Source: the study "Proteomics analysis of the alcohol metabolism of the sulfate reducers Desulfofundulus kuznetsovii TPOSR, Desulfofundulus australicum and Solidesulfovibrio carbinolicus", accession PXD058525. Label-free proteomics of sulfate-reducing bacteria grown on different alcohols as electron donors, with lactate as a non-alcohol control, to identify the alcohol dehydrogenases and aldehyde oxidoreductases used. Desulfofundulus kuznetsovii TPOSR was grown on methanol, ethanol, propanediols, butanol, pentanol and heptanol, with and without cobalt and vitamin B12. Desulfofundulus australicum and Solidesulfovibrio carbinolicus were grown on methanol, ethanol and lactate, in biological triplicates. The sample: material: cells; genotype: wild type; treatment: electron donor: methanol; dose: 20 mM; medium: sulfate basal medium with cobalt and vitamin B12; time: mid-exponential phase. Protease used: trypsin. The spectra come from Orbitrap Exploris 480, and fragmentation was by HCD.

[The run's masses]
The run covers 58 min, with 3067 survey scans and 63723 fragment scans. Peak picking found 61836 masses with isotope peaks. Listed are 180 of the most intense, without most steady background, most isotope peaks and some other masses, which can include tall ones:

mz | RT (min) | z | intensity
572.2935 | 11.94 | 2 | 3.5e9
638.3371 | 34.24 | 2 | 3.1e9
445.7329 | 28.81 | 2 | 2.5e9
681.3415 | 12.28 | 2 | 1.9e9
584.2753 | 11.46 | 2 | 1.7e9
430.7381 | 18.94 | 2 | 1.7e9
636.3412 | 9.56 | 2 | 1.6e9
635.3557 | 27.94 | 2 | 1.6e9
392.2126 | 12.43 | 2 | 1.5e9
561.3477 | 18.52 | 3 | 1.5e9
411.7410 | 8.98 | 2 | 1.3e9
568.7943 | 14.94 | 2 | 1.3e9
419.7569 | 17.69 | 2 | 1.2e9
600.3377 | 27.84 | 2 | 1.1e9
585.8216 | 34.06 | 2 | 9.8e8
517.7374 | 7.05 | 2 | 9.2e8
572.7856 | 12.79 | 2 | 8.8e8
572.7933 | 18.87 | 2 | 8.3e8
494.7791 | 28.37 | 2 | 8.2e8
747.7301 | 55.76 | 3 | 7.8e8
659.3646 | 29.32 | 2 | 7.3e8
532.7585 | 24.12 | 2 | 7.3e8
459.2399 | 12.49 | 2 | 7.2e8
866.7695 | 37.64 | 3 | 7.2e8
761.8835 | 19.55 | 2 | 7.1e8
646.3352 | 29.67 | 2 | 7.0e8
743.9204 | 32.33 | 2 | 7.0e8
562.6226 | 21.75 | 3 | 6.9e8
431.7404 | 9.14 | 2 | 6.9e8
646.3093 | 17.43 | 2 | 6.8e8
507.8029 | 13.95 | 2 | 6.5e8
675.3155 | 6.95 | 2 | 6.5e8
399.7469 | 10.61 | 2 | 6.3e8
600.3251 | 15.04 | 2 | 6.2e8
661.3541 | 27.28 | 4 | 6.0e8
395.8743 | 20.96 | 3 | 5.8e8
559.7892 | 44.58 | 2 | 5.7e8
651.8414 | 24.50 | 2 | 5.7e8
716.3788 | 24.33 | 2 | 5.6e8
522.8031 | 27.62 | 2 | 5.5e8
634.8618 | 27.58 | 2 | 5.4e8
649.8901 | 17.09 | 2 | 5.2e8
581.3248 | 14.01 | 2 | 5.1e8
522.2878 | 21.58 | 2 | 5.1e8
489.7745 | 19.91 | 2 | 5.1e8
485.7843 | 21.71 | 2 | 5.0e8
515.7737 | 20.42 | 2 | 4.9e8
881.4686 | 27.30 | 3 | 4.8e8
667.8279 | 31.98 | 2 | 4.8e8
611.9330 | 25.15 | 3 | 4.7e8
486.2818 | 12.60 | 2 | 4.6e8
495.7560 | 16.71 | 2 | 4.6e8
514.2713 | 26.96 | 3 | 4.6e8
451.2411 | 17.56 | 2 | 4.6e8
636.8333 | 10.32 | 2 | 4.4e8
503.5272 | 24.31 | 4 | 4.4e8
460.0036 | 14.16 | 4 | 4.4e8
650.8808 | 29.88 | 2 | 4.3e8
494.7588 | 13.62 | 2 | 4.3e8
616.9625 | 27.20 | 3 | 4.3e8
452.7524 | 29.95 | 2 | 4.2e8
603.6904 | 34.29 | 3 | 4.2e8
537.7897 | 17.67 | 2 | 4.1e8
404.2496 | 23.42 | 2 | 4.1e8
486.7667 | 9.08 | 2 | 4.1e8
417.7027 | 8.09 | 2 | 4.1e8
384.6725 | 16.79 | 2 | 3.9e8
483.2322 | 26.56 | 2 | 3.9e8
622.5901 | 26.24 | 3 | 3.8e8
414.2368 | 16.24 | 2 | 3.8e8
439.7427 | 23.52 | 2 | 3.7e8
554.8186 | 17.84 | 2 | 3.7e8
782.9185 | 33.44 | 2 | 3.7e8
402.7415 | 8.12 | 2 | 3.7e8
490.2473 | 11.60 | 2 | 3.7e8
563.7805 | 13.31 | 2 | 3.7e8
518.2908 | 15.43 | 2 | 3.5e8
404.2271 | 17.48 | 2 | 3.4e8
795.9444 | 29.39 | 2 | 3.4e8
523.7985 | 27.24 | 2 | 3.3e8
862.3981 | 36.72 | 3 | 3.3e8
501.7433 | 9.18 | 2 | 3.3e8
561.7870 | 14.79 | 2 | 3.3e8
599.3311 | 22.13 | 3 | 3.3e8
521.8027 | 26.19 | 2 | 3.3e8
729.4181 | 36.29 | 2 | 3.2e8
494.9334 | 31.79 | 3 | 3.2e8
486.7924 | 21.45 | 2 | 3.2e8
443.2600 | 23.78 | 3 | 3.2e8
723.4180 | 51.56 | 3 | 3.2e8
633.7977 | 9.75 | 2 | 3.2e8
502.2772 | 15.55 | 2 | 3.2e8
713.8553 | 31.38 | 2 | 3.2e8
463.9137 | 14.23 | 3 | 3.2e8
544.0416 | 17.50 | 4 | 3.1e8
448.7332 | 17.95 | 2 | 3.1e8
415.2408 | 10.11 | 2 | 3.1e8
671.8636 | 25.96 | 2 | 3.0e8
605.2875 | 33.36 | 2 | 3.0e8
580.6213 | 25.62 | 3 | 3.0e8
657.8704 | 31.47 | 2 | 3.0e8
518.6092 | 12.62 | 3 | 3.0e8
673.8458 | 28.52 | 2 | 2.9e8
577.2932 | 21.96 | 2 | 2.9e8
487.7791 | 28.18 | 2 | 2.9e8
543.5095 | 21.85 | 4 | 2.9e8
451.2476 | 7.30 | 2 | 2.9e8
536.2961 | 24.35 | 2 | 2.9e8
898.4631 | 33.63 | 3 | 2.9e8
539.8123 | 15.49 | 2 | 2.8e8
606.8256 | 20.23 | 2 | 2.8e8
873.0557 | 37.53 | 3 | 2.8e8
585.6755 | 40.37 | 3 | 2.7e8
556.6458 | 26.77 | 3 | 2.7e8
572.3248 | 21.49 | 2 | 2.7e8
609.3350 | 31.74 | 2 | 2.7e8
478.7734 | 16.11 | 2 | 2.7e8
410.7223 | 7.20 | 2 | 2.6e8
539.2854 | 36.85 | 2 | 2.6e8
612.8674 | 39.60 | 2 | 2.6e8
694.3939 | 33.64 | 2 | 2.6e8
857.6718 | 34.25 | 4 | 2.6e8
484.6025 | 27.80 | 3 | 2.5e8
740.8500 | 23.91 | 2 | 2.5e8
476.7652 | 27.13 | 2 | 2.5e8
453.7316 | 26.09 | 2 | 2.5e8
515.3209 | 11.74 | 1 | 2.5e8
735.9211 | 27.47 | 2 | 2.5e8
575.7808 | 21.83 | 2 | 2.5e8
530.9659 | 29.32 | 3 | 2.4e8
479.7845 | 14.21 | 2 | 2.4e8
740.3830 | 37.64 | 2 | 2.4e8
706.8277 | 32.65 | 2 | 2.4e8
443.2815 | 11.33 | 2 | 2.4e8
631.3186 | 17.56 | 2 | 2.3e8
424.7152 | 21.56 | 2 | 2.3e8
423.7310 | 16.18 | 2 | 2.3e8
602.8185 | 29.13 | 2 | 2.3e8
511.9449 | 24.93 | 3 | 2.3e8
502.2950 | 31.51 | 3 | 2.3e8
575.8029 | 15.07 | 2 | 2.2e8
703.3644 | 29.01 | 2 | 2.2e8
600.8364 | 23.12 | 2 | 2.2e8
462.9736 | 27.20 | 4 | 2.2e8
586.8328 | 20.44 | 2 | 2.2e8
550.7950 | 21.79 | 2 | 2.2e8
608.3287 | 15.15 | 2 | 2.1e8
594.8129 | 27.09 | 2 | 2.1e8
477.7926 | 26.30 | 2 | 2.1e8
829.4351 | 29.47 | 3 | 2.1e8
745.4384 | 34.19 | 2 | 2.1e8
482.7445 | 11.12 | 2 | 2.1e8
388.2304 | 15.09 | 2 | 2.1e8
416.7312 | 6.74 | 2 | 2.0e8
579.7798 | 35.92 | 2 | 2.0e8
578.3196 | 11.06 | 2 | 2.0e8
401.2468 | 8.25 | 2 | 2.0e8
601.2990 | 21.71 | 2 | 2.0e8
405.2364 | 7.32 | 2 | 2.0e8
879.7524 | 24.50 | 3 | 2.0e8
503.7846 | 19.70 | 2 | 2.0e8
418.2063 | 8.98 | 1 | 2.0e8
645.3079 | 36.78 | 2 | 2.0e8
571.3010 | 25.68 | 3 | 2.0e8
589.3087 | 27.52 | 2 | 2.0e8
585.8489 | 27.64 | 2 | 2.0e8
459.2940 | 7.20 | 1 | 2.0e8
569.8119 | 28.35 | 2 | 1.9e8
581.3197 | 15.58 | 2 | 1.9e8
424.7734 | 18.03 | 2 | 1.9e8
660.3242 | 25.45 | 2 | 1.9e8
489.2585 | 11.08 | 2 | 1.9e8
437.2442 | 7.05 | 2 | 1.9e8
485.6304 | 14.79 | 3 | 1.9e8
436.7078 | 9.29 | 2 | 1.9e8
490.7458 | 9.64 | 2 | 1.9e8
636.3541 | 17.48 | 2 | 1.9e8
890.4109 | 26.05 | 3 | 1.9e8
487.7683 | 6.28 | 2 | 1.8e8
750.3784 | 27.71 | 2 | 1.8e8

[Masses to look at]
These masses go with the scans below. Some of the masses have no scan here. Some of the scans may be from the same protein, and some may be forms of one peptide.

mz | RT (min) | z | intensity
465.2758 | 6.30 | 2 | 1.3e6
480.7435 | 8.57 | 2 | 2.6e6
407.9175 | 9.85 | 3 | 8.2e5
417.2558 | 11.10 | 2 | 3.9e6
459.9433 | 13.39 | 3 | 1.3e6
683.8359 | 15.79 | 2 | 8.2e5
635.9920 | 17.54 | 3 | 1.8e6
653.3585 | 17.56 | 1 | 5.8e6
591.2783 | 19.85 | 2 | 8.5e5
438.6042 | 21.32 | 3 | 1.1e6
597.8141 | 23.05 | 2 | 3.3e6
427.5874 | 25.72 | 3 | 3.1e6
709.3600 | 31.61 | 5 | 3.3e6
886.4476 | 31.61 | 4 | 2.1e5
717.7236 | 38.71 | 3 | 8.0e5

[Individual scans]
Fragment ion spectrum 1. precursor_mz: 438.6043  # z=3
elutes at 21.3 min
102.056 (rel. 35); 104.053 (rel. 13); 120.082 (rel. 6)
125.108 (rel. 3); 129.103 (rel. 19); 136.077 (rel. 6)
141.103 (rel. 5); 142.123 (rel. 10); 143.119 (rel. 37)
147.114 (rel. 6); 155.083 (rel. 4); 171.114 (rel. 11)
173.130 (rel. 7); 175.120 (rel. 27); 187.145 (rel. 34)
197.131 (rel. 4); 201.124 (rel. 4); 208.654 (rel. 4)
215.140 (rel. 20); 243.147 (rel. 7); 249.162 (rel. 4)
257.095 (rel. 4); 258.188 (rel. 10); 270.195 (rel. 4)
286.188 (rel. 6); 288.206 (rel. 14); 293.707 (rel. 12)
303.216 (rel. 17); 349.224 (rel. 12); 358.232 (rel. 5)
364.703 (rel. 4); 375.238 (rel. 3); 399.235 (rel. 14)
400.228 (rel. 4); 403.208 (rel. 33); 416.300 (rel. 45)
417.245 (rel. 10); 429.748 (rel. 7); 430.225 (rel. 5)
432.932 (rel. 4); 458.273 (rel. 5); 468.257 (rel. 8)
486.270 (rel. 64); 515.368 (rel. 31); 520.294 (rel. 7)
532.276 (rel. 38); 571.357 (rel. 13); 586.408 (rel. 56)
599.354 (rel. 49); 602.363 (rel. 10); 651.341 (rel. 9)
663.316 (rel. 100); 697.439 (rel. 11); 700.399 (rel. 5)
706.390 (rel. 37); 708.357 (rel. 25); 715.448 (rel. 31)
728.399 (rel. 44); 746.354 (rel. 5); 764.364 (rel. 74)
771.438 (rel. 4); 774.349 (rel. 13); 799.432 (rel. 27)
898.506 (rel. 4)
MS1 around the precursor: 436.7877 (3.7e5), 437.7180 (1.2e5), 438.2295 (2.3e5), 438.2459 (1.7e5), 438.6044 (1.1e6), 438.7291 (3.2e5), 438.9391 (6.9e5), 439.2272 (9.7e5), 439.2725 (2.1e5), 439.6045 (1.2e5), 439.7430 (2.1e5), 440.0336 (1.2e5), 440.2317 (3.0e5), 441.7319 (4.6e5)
Annotation: 102.056 [imm E]; 143.119 [AV-CO internal]; 171.114 [AV internal]; 173.130 [SI-CO internal]; 175.120 [y1]; 201.124 [SI internal]; 208.654 [y3++]; 258.188 [y4++]; 270.195 [b2]; 286.188 [y2-NH3]; 293.707 [y5++]; 303.216 [y2]; 349.224 [y6-H2O++]; 358.232 [y6++]; 364.703 [b6++]; 399.235 [b3]; 416.300 [y3]; 432.932 [p-NH3+++]; 458.273 [a4]; 468.257 [b4-H2O]; 486.270 [b4]; 515.368 [y4]; 571.357 [a5]; 586.408 [y5]; 599.354 [b5]; 697.439 [y6-H2O]; 700.399 [a6]; 715.448 [y6]; 728.399 [b6]; 771.438 [a7]; 799.432 [b7]; 898.506 [b8]
Possible peptides: {"RLESIEAVIKR": "very strong, 99%"}
Probably co-isolated: LTMDEIR, charge 2, m/z 439.23; its peaks: 215.140 [b2]; 288.206 [y2]; 417.245 [y3]; 532.276 [y4]; 663.316 [y5]; 764.364 [y6]

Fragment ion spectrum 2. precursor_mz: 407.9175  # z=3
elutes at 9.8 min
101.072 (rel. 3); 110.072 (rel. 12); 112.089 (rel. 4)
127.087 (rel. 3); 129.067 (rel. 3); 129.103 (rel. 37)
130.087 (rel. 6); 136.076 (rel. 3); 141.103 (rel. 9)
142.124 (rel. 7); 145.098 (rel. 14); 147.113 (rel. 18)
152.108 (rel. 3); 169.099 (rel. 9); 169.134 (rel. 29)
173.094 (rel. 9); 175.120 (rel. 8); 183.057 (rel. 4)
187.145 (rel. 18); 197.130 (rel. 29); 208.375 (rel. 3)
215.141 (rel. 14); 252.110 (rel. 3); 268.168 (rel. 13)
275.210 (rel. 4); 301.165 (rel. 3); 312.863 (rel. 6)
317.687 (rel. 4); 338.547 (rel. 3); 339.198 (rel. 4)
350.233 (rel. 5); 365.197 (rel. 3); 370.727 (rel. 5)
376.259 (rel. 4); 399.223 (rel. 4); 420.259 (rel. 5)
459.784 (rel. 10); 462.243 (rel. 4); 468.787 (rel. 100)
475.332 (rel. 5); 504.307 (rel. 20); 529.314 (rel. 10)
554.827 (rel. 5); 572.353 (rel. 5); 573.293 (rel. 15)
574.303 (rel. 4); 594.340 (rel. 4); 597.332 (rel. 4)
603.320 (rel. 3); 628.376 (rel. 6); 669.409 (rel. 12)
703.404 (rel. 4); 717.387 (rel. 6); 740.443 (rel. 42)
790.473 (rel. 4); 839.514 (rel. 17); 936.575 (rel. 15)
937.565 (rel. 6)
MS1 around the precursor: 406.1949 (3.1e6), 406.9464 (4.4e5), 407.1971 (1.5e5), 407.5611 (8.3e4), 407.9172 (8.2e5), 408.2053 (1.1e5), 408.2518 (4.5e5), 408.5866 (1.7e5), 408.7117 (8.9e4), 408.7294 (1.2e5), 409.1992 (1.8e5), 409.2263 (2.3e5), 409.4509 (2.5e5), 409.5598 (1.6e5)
Annotation: 101.072 [AG-CO internal]; 110.072 [imm H]; 129.067 [AG internal]; 129.103 [y1-H2O]; 130.087 [y1-NH3]; 141.103 [AP-CO internal]; 145.098 [TA-CO internal]; 147.113 [y1]; 169.099 [AP internal]; 173.094 [TA internal]; 187.145 [a2]; 197.130 [b2-H2O]; 215.141 [b2]; 268.168 [b3-H2O]; 275.210 [y2]; 312.863 [y9+++]; 365.197 [VAGH internal]; 370.727 [y7++]; 376.259 [y3]; 420.259 [y8++]; 459.784 [y9-H2O++]; 468.787 [y9++]; 475.332 [y4]; 504.307 [y10++]; 529.314 [b11-H2O++]; 554.827 [y11++]; 669.409 [y6]; 740.443 [y7]; 839.514 [y8]; 936.575 [y9]
Possible peptides: {"ITAPVAGHVTKK": "very strong, 99%"}

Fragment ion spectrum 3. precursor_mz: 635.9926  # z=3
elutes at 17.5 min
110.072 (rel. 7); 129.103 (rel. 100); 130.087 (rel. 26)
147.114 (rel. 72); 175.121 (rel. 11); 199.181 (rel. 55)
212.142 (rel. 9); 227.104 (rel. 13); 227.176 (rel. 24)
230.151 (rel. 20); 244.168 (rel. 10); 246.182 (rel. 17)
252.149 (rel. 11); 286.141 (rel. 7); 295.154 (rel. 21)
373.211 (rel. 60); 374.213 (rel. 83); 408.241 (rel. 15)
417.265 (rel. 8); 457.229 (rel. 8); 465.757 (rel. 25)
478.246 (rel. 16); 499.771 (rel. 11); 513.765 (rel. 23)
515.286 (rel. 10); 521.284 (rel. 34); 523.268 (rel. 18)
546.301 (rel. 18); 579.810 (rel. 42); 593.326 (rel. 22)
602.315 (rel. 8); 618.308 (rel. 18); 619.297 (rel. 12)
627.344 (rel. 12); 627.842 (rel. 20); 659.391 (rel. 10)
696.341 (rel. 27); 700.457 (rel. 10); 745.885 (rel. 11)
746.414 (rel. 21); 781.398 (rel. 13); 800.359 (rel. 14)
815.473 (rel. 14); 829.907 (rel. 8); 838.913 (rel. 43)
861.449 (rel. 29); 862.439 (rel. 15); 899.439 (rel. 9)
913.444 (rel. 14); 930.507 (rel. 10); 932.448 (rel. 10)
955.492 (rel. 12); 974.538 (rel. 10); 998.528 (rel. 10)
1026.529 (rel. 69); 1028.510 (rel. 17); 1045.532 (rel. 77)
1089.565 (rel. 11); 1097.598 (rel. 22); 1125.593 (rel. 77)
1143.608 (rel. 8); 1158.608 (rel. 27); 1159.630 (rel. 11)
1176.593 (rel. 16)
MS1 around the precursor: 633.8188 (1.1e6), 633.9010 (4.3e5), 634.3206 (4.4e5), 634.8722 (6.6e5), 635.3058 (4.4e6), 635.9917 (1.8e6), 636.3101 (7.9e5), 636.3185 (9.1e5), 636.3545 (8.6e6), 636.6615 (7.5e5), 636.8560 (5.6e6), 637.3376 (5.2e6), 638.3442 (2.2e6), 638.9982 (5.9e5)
Annotation: 175.121 [y1]; 212.142 [b2-H2O]; 230.151 [b2]; 286.141 [DAV internal]; 417.265 [y3]; 515.286 [b5]; 523.268 [b10++]; 546.301 [y4]; 602.315 [b6]; 659.391 [y5]; 696.341 [y12++]; 745.885 [y13++]; 746.414 [y6]; 781.398 [y14++]; 829.907 [y15-H2O++]; 838.913 [y15++]; 861.449 [y7]; 932.448 [b9]; 974.538 [y8]; 1028.510 [b10-NH3]; 1045.532 [b10]; 1089.565 [y9]; 1176.593 [y10]
Possible peptides: {"TKDAVSQSDLDSIENKR": "very strong, 99%"}
Probably co-isolated: ILDDDRINAVK, charge 2, m/z 636.35; its peaks: 147.114 [y1]; 227.176 [b2]; 246.182 [y2]; 457.229 [b4]; 815.473 [y7]; 930.507 [y8]; 955.492 [b8]; 1026.529 [b9]; 1125.593 [b10]

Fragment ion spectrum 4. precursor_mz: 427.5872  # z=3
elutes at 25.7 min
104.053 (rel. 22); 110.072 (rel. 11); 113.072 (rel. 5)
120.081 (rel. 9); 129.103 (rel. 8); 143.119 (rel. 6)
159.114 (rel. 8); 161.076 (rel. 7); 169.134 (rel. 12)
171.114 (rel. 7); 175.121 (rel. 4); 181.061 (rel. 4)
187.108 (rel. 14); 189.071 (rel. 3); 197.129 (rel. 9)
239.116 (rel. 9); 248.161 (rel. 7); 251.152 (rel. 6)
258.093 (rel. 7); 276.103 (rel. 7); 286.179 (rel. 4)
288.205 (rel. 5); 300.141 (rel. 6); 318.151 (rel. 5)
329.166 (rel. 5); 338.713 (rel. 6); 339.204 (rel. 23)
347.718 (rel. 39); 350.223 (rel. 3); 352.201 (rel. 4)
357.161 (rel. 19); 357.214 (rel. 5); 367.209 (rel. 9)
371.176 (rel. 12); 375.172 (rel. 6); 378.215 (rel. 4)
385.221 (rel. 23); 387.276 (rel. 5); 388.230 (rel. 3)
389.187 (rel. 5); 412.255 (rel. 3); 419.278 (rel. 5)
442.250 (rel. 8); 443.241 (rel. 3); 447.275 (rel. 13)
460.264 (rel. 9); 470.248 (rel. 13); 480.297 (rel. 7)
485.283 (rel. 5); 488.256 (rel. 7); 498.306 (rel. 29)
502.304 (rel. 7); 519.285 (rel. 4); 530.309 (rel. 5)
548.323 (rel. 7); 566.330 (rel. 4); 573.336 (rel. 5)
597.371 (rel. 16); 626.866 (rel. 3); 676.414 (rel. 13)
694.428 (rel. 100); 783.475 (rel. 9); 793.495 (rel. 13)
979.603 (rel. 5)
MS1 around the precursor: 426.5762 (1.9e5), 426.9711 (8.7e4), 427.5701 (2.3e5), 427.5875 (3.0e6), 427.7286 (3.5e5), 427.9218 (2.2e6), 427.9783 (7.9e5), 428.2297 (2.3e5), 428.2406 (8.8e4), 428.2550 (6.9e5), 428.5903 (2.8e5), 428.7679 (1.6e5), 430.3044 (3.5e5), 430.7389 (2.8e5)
Annotation: 104.053 [imm M]; 110.072 [imm H]; 129.103 [y1-H2O]; 143.119 [a2]; 159.114 [SV-CO internal]; 161.076 [GM-CO internal]; 169.134 [VP-CO internal]; 171.114 [b2]; 187.108 [SV internal]; 189.071 [GM internal]; 197.129 [VP internal]; 239.116 [HT internal]; 248.161 [y2]; 251.152 [IH internal]; 258.093 [GMS-H2O internal]; 276.103 [GMS internal]; 286.179 [SVV internal]; 300.141 [MSV-H2O internal]; 318.151 [MSV internal]; 338.713 [y6-H2O++]; 339.204 [y6-NH3++]; 347.718 [y6++]; 350.223 [VIH internal]; 352.201 [IHT internal]; 367.209 [y3-H2O]; 371.176 [b4-H2O]; 375.172 [GMSV internal]; 385.221 [y3]; 389.187 [b4]; 447.275 [PVIH internal]; 460.264 [a5]; 470.248 [b5-H2O]; 480.297 [y4-H2O]; 488.256 [b5]; 498.306 [y4]; 548.323 [PVIHT internal]; 597.371 [y5]; 676.414 [y6-H2O]; 694.428 [y6]; 793.495 [y7]; 979.603 [y9]
Possible peptides: {"LGMSVVPVIHTK": "very strong, 99%"}
Probably co-isolated: ENDPFGHKPLADVIR, charge 4, m/z 427.73; its peaks: 175.121 [y1]; 288.205 [y2]; 387.276 [y3]; 502.304 [y4]; 573.336 [y5]; 783.475 [y7]

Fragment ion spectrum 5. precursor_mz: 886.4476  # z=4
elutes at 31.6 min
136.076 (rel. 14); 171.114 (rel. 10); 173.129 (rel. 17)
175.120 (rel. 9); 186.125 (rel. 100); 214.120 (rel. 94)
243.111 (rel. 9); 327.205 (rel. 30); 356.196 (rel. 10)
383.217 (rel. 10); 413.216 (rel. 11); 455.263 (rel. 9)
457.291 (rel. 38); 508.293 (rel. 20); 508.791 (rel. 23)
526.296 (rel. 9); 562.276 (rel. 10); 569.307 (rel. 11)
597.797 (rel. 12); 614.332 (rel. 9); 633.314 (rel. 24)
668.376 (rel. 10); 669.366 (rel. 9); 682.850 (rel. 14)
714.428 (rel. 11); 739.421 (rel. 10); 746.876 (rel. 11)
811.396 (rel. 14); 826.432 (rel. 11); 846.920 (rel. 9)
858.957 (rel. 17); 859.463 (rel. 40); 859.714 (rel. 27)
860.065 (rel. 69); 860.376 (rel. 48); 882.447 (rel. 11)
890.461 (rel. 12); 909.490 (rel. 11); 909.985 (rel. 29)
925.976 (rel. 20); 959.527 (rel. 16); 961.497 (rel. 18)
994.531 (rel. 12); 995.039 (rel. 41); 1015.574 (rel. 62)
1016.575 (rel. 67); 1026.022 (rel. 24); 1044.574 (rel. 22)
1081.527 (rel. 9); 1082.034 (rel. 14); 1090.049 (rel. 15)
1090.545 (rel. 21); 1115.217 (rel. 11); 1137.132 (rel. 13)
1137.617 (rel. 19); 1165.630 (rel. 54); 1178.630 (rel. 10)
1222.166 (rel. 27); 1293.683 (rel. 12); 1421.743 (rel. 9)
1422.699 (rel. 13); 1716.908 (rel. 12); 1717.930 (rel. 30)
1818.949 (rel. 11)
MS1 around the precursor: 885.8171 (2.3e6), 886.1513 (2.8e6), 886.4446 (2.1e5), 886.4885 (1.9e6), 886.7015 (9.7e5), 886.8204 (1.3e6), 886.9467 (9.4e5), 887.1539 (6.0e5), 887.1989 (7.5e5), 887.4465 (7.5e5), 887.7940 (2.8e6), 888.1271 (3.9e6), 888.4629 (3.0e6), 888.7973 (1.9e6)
Annotation: 173.129 [a2]; 175.120 [y1]; 383.217 [y3]; 562.276 [b10++]; 597.797 [b11++]; 633.314 [b12++]; 682.850 [b13++]; 739.421 [y6]; 746.876 [b14++]; 811.396 [b15++]; 826.432 [y14++]; 846.920 [b16++]; 882.447 [b17++]; 890.461 [y15++]; 925.976 [y16++]; 961.497 [y17++]; 1026.022 [y18++]; 1081.527 [y19-NH3++]; 1082.034 [y19-NH3++ 13C]; 1090.049 [y19++]; 1090.545 [y19++ 13C]
Possible peptides: {"SLDQAVKEHDAAVQEAAQIEAQLDQDKLDHAR": "strong, 90%"}
Probably co-isolated: NVIGGQVAVTPVVENYPGFASVPGKR, charge 3, m/z 885.82; its peaks: 214.120 [b2]; 327.205 [b3]; 457.291 [y4]; 569.307 [b6]; 668.376 [b7]; 714.428 [y7]; 1015.574 [y10]

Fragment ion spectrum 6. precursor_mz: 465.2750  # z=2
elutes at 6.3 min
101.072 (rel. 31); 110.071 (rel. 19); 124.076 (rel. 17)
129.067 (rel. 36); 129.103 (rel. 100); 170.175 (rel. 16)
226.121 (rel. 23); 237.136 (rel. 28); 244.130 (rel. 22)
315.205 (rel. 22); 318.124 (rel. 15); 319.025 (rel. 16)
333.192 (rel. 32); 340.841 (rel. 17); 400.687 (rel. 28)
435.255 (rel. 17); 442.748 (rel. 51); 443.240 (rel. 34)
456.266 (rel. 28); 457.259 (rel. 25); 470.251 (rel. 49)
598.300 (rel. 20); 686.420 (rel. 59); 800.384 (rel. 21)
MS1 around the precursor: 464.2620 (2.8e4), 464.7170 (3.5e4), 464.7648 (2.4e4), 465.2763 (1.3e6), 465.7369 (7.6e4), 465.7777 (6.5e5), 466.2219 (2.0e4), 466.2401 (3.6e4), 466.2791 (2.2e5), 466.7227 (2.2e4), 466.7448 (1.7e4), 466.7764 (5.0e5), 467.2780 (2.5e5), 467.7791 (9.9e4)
Annotation: no assignments
Possible peptides: not identified

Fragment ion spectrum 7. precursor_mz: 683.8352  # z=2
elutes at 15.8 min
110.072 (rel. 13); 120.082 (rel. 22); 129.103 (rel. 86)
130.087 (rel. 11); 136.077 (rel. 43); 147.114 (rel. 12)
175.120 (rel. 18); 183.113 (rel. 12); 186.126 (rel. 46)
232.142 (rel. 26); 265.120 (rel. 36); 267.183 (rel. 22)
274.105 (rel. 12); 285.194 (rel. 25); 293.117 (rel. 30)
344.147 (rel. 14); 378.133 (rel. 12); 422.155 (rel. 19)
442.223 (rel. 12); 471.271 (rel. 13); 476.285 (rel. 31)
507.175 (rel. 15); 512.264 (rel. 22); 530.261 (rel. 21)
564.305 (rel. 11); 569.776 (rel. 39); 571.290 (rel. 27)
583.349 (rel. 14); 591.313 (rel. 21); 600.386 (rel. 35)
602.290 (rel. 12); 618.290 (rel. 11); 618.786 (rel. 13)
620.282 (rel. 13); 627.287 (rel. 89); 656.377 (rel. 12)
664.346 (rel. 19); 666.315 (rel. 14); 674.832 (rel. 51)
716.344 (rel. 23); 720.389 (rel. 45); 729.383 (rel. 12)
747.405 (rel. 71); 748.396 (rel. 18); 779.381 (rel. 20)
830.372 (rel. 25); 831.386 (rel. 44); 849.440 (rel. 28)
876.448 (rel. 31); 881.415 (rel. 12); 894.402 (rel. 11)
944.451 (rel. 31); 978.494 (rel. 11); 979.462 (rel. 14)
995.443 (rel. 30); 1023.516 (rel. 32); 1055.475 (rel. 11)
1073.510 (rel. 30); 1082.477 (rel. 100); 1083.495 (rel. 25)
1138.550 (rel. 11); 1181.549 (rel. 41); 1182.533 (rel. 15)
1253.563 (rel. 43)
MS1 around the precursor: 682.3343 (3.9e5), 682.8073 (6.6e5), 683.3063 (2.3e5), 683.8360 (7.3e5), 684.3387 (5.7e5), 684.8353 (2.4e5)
Annotation: 120.082 [imm F]; 175.120 [y1]; 186.126 [b2]; 232.142 [y2]; 267.183 [b3-H2O]; 285.194 [b3]; 664.346 [y6]; 674.832 [p-H2O++]; 779.381 [y7]; 894.402 [y8]; 995.443 [y9]; 1082.477 [y10]; 1181.549 [y11]
Possible peptides: {"GKVSTDDAFVDGR": "very strong, 99%"}

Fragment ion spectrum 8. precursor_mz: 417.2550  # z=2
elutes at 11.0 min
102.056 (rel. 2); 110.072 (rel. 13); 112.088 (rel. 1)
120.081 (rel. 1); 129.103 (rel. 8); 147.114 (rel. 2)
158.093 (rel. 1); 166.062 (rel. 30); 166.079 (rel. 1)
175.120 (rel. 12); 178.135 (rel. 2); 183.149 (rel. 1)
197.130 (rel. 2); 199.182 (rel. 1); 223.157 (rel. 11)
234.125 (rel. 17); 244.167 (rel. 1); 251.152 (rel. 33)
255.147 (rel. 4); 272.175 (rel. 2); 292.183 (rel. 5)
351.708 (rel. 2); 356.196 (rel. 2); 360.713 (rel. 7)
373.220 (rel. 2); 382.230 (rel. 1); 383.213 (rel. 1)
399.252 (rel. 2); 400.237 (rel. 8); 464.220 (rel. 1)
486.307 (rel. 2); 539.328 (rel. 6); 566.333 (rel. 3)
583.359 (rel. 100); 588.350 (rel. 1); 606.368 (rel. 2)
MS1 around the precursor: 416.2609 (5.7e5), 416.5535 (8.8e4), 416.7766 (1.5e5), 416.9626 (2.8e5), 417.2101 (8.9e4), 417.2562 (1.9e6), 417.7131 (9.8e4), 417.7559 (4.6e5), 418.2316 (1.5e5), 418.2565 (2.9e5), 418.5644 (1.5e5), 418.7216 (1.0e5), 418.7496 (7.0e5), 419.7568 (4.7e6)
Annotation: 110.072 [imm H]; 112.088 [imm R-NH3]; 158.093 [y1-NH3]; 175.120 [y1]; 223.157 [a2]; 251.152 [b2]; 255.147 [y2-NH3]; 272.175 [y2]; 292.183 [y5++]; 351.708 [y6-H2O++]; 356.196 [y3-NH3]; 360.713 [y6++]; 373.220 [y3]; 486.307 [y4]; 566.333 [y5-NH3]; 583.359 [y5]
Possible peptides: {"IHPITPR": "very strong, 99%"}

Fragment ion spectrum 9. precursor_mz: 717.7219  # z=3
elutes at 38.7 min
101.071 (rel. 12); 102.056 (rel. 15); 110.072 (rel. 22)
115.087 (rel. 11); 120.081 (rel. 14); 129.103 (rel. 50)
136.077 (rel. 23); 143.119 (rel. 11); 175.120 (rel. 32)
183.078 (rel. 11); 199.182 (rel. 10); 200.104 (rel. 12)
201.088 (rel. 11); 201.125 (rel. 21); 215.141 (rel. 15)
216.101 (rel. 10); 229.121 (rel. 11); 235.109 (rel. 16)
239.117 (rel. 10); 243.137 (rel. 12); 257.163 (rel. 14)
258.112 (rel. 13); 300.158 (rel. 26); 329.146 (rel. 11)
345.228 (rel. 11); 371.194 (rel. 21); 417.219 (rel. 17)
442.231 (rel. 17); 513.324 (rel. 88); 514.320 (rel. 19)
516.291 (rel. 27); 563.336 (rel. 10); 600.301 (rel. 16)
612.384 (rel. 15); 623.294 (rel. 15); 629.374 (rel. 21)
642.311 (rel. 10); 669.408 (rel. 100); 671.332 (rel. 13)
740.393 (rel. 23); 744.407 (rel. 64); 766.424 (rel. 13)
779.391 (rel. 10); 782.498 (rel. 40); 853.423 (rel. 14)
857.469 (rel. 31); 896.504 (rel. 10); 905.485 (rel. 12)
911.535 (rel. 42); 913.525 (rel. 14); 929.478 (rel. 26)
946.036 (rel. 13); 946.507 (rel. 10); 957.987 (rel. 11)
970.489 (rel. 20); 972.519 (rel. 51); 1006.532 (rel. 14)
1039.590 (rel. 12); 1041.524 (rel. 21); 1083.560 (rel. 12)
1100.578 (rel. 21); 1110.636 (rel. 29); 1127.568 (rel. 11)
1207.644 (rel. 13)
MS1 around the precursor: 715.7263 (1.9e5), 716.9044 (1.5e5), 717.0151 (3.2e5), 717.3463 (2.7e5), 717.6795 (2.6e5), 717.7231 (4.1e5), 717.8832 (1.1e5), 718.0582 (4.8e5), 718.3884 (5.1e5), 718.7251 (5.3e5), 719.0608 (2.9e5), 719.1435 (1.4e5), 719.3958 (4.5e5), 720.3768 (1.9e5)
Annotation: 101.071 [imm Q]; 102.056 [imm E]; 175.120 [y1]; 257.163 [y4++]; 300.158 [b3]; 329.146 [AQE internal]; 371.194 [b4]; 442.231 [b5]; 513.324 [y4]; 612.384 [y5]; 642.311 [b7]; 669.408 [y6]; 782.498 [y7]; 911.535 [y8]; 970.489 [b10]; 1039.590 [y9]; 1041.524 [b11]; 1110.636 [y10]
Possible peptides: {"ADLAAAESQLAAQELGVPLQR": "very strong, 99%"}

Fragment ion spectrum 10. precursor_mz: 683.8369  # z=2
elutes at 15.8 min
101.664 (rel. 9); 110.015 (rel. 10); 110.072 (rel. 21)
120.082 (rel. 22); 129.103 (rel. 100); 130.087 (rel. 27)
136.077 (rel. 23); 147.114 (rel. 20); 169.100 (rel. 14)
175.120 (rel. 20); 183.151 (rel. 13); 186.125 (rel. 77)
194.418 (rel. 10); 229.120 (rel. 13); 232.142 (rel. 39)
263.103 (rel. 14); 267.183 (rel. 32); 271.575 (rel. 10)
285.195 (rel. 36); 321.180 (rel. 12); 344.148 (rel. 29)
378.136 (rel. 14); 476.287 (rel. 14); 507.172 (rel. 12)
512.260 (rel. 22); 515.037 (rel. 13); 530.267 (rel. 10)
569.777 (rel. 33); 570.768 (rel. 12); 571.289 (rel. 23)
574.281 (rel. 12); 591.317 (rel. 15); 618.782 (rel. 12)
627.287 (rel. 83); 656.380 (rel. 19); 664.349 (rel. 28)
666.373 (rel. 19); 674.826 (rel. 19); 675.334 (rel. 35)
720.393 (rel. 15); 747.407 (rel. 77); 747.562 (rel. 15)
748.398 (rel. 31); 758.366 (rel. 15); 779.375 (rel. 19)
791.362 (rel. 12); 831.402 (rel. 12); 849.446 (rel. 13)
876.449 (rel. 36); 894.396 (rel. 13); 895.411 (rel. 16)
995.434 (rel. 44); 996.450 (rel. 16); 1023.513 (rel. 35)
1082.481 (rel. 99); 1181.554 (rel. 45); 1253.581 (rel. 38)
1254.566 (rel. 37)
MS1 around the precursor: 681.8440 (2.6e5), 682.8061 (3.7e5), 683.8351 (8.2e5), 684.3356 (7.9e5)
The same precursor as scan 7 and at about the same time. Recurring here: scan 7's y1, y2, y6, y7, y8, y9, y10 and y11.
Annotation: 120.082 [imm F]; 169.100 [b2-NH3]; 175.120 [y1]; 186.125 [b2]; 232.142 [y2]; 267.183 [b3-H2O]; 285.195 [b3]; 664.349 [y6]; 674.826 [p-H2O++]; 675.334 [p-NH3++]; 779.375 [y7]; 894.396 [y8]; 995.434 [y9]; 1082.481 [y10]; 1181.554 [y11]
Possible peptides: {"GKVSTDDAFVDGR": "very strong, 99%"}

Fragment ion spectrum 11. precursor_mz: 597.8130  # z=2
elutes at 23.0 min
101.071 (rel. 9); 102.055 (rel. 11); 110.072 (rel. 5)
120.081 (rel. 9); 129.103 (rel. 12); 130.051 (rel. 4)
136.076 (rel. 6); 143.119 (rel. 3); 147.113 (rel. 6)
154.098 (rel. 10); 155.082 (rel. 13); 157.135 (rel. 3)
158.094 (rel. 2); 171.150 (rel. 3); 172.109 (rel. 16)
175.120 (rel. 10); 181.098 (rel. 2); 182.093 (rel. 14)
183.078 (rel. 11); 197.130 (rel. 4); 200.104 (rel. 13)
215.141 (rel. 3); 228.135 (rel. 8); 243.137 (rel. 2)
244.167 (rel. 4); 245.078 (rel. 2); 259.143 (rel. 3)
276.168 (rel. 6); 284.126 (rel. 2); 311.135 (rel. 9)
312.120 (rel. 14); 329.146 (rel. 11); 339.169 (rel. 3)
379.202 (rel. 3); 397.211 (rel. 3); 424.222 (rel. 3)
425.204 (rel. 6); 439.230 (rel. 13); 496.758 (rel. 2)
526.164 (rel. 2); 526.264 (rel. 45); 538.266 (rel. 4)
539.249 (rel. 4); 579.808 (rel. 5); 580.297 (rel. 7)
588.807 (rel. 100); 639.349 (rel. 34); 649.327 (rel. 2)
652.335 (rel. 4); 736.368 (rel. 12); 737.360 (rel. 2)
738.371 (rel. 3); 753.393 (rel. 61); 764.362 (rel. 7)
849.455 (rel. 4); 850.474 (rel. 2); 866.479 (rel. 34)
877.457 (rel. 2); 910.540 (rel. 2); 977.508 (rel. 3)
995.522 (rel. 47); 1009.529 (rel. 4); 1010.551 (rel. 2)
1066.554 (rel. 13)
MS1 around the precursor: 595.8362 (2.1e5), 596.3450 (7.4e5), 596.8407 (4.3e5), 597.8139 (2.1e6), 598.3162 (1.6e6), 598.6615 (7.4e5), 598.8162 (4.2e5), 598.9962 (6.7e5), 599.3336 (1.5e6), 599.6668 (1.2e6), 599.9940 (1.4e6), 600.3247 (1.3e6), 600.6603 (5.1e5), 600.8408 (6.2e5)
Annotation: 101.071 [a1]; 102.055 [imm E]; 136.076 [imm Y]; 158.094 [y1-NH3]; 172.109 [a2]; 175.120 [y1]; 182.093 [b2-H2O]; 183.078 [b2-NH3]; 200.104 [b2]; 215.141 [EL-CO internal]; 228.135 [LN internal]; 243.137 [EL internal]; 259.143 [y2-NH3]; 276.168 [y2]; 311.135 [b3-H2O]; 312.120 [b3-NH3]; 329.146 [b3]; 424.222 [b4-H2O]; 425.204 [b4-NH3]; 439.230 [y3]; 526.264 [y4]; 538.266 [b5-H2O]; 539.249 [b5-NH3]; 588.807 [p-H2O++]; 639.349 [y5]; 652.335 [b6-NH3]; 736.368 [y6-NH3]; 753.393 [y6]; 849.455 [y7-NH3]; 866.479 [y7]; 977.508 [y8-H2O]; 995.522 [y8]; 1066.554 [y9]
Possible peptides: {"QAELNLSYTR": "very strong, 99%"}

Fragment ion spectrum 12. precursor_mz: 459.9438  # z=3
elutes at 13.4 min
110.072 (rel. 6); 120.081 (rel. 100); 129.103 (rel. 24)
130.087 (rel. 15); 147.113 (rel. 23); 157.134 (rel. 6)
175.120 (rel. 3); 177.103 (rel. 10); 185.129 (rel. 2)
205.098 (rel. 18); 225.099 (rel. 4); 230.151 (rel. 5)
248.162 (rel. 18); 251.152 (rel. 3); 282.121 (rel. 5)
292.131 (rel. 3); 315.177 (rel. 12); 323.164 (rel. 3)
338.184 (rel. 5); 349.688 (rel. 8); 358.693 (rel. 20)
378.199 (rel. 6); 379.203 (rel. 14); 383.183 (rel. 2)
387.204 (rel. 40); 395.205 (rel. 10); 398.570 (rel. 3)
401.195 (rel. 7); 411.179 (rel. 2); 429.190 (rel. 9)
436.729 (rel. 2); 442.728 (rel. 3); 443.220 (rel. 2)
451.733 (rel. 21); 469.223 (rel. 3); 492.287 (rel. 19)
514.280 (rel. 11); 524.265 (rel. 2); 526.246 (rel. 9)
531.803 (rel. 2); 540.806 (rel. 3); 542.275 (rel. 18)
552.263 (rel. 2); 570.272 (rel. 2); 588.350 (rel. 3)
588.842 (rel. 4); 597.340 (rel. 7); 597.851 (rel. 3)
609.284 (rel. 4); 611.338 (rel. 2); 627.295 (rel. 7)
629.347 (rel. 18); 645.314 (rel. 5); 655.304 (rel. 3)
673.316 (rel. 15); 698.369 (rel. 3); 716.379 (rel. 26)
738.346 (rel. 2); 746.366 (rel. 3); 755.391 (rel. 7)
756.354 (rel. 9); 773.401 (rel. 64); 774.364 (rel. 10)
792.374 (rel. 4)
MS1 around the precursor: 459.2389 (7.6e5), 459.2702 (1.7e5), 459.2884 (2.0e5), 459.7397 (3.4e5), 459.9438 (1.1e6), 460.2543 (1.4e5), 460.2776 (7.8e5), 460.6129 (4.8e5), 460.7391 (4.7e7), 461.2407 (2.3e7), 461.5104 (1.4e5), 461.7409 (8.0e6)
Annotation: no assignments
Possible peptides: no confident match
A peptide near this m/z would explain some peaks: FGSHLMTK, charge 2, m/z 460.74; its peaks: 147.113 [y1]; 205.098 [b2]; 248.162 [y2]; 292.131 [b3]; 379.203 [y3]; 429.190 [b4]; 492.287 [y4]; 542.275 [b5]; 629.347 [y5]; 673.316 [b6]; 716.379 [y6]; 773.401 [y7]; 774.364 [b7]

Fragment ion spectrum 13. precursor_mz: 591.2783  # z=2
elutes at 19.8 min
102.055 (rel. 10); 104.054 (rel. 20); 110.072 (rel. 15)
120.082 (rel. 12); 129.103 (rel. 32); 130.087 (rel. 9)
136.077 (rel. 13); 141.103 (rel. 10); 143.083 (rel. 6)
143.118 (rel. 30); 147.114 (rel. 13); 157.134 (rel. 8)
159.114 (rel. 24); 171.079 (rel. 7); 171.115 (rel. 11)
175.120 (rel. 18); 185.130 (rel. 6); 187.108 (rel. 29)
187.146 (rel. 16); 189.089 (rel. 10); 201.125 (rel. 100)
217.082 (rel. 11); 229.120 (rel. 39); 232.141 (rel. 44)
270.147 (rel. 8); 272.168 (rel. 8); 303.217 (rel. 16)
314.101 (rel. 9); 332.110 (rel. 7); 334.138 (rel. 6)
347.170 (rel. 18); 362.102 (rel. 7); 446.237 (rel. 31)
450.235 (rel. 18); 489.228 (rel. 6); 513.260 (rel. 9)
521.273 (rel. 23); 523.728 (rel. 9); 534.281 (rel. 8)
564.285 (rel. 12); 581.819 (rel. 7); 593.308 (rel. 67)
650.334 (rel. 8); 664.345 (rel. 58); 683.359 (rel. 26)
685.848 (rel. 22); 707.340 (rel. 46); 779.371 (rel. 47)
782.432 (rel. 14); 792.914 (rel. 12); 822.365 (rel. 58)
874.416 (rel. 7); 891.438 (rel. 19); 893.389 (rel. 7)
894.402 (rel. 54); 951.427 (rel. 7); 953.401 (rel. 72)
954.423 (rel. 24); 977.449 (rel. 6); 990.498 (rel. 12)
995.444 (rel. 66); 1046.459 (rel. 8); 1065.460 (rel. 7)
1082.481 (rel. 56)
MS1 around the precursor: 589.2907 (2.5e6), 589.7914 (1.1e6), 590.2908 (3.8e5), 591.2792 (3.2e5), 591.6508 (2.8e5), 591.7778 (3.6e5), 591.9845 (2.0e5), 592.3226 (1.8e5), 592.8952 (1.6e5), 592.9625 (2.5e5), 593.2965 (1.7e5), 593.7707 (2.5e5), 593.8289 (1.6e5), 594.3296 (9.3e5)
Compared with scan 7, the neutral mass is about 185.11 Da lighter. Recurring here: scan 7's y1, y2, y6, y7, y8, y9 and y10.
Annotation: 120.082 [imm F]; 159.114 [a2]; 175.120 [y1]; 187.108 [b2]; 232.141 [y2]; 270.147 [b3-H2O]; 314.101 [TDD-H2O internal]; 332.110 [TDD internal]; 347.170 [y3]; 446.237 [y4]; 489.228 [y9-H2O++]; 593.308 [y5]; 664.345 [y6]; 779.371 [y7]; 894.402 [y8]; 977.449 [y9-H2O]; 995.444 [y9]; 1065.460 [y10-NH3]; 1082.481 [y10]
Possible peptides: {"VSTDDAFVDGR": "very strong, 99%"}

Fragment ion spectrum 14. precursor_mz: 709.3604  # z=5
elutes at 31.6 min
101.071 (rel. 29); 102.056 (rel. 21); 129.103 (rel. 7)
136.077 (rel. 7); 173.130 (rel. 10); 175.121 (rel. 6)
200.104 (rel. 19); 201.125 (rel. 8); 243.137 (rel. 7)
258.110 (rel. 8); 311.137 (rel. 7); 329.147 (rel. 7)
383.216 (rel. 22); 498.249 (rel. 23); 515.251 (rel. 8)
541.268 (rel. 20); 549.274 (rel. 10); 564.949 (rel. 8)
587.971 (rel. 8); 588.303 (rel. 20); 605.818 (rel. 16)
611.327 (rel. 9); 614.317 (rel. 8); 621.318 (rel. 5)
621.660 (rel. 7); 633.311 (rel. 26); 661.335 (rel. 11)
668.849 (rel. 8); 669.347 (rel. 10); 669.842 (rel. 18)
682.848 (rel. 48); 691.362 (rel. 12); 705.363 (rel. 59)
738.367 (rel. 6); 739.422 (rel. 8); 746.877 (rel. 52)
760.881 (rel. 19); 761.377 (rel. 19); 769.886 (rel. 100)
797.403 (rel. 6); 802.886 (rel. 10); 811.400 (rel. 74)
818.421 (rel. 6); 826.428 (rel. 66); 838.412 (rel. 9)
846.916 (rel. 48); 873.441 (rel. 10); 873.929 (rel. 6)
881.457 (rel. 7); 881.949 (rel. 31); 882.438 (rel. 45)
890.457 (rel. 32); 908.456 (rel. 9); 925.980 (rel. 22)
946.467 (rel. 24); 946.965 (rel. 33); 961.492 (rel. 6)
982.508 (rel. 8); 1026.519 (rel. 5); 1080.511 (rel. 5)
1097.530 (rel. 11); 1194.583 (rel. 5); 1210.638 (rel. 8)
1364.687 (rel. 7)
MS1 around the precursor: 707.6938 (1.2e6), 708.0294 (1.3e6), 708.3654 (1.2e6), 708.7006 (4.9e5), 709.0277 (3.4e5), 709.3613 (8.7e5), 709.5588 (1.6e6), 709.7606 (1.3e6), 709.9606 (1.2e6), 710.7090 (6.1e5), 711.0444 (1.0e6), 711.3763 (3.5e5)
The same neutral mass as scan 5, at another charge and at about the same time. The peaks in common include scan 5's b17++, y1, y3, y6, y14++, y15++, y16++ and y17++.
Annotation: 101.071 [imm Q]; 102.056 [imm E]; 173.130 [a2]; 175.121 [y1]; 200.104 [QA internal]; 201.125 [b2]; 243.137 [IE internal]; 258.110 [QE internal]; 311.137 [QEA-H2O internal]; 329.147 [QEA internal]; 383.216 [y3]; 498.249 [y4]; 515.251 [b5]; 541.268 [b15+++]; 549.274 [y9++]; 564.949 [b16+++]; 605.818 [y10++]; 611.327 [y5]; 614.317 [b6]; 633.311 [b12++]; 661.335 [y11-NH3++]; 669.842 [y11++]; 682.848 [b13++]; 705.363 [y12++]; 738.367 [b14-NH3++]; 739.422 [y6]; 746.877 [b14++]; 760.881 [y13-H2O++]; 761.377 [y13-NH3++]; 769.886 [y13++]; 802.886 [b15-NH3++]; 811.400 [b15++]; 826.428 [y14++]; 838.412 [b16-NH3++]; 846.916 [b16++]; 873.441 [b17-H2O++]; 873.929 [b17-NH3++]; 881.457 [y15-H2O++]; 881.949 [y15-NH3++]; 882.438 [b17++]; 890.457 [y15++]; 925.980 [y16++]; 946.467 [b18++]; 946.965 [b18++ 13C]; 961.492 [y17++]; 982.508 [y8]; 1080.511 [y9-NH3]; 1097.530 [y9]; 1194.583 [b11]; 1210.638 [y10]; 1364.687 [b13]
Possible peptides: {"SLDQAVKEHDAAVQEAAQIEAQLDQDKLDHAR": "very strong, 99%"}

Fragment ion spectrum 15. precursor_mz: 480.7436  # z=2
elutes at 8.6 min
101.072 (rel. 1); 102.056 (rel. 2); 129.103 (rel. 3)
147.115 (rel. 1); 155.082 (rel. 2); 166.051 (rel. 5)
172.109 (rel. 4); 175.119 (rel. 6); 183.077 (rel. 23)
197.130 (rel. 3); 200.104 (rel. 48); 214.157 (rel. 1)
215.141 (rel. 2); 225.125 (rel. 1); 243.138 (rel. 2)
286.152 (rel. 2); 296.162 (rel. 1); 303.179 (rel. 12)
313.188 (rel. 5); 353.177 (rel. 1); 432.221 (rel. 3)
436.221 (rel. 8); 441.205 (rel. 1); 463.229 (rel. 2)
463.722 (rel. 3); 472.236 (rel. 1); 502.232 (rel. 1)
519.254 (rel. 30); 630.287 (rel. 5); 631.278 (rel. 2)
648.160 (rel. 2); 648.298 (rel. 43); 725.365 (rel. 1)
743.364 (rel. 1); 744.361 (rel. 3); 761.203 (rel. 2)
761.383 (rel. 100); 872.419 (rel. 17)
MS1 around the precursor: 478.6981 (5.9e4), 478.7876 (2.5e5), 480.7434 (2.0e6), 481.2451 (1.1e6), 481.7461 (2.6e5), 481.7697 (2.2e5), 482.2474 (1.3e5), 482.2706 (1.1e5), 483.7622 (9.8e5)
Annotation: 101.072 [imm Q]; 102.056 [imm E]; 172.109 [a2]; 175.119 [y1]; 183.077 [b2-NH3]; 200.104 [b2]; 286.152 [y2-NH3]; 296.162 [b3-NH3]; 303.179 [y2]; 313.188 [b3]; 432.221 [y3]; 436.221 [y7-H2O++]; 502.232 [y4-NH3]; 519.254 [y4]; 630.287 [y5-H2O]; 648.298 [y5]; 743.364 [y6-H2O]; 744.361 [y6-NH3]; 761.383 [y6]; 872.419 [y7-NH3]
Possible peptides: {"AQLESEQR": "very strong, 99%"}

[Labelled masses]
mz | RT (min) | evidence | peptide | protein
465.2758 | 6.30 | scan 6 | unassigned | -
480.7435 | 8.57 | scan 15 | AQLESEQR | HlyD family secretion protein (A0A4P6I436)
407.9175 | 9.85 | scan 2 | ITAPVAGHVTKK | HlyD family secretion protein (A0A4P6I436)
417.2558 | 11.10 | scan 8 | IHPITPR | HlyD family secretion protein (A0A4P6I436)
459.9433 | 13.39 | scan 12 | unassigned | -
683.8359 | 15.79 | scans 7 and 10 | GKVSTDDAFVDGR | HlyD family secretion protein (A0A4P6I436)
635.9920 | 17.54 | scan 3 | TKDAVSQSDLDSIENKR | HlyD family secretion protein (A0A4P6I436)
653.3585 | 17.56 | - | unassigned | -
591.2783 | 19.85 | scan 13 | VSTDDAFVDGR | HlyD family secretion protein (A0A4P6I436)
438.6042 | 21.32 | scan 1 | RLESIEAVIKR | HlyD family secretion protein (A0A4P6I436)
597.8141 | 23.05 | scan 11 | QAELNLSYTR | HlyD family secretion protein (A0A4P6I436)
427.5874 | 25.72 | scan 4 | LGMSVVPVIHTK | HlyD family secretion protein (A0A4P6I436)
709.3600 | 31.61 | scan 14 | SLDQAVKEHDAAVQEAAQIEAQLDQDKLDHAR | HlyD family secretion protein (A0A4P6I436)
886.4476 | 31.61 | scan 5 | SLDQAVKEHDAAVQEAAQIEAQLDQDKLDHAR | HlyD family secretion protein (A0A4P6I436)
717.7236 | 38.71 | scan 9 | ADLAAAESQLAAQELGVPLQR | HlyD family secretion protein (A0A4P6I436)

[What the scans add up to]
- Scans 1, 2, 3, 4, 5, 7, 8, 9, 10, 11, 13, 14 and 15: 11 peptides of HlyD family secretion protein (C3Y92_16305, A0A4P6I436, Solidesulfovibrio carbinolicus). These scans cover residues 43-62, 101-121, 133-172, 178-194, 214-224, 262-283 and 393-404 of its 404 residues.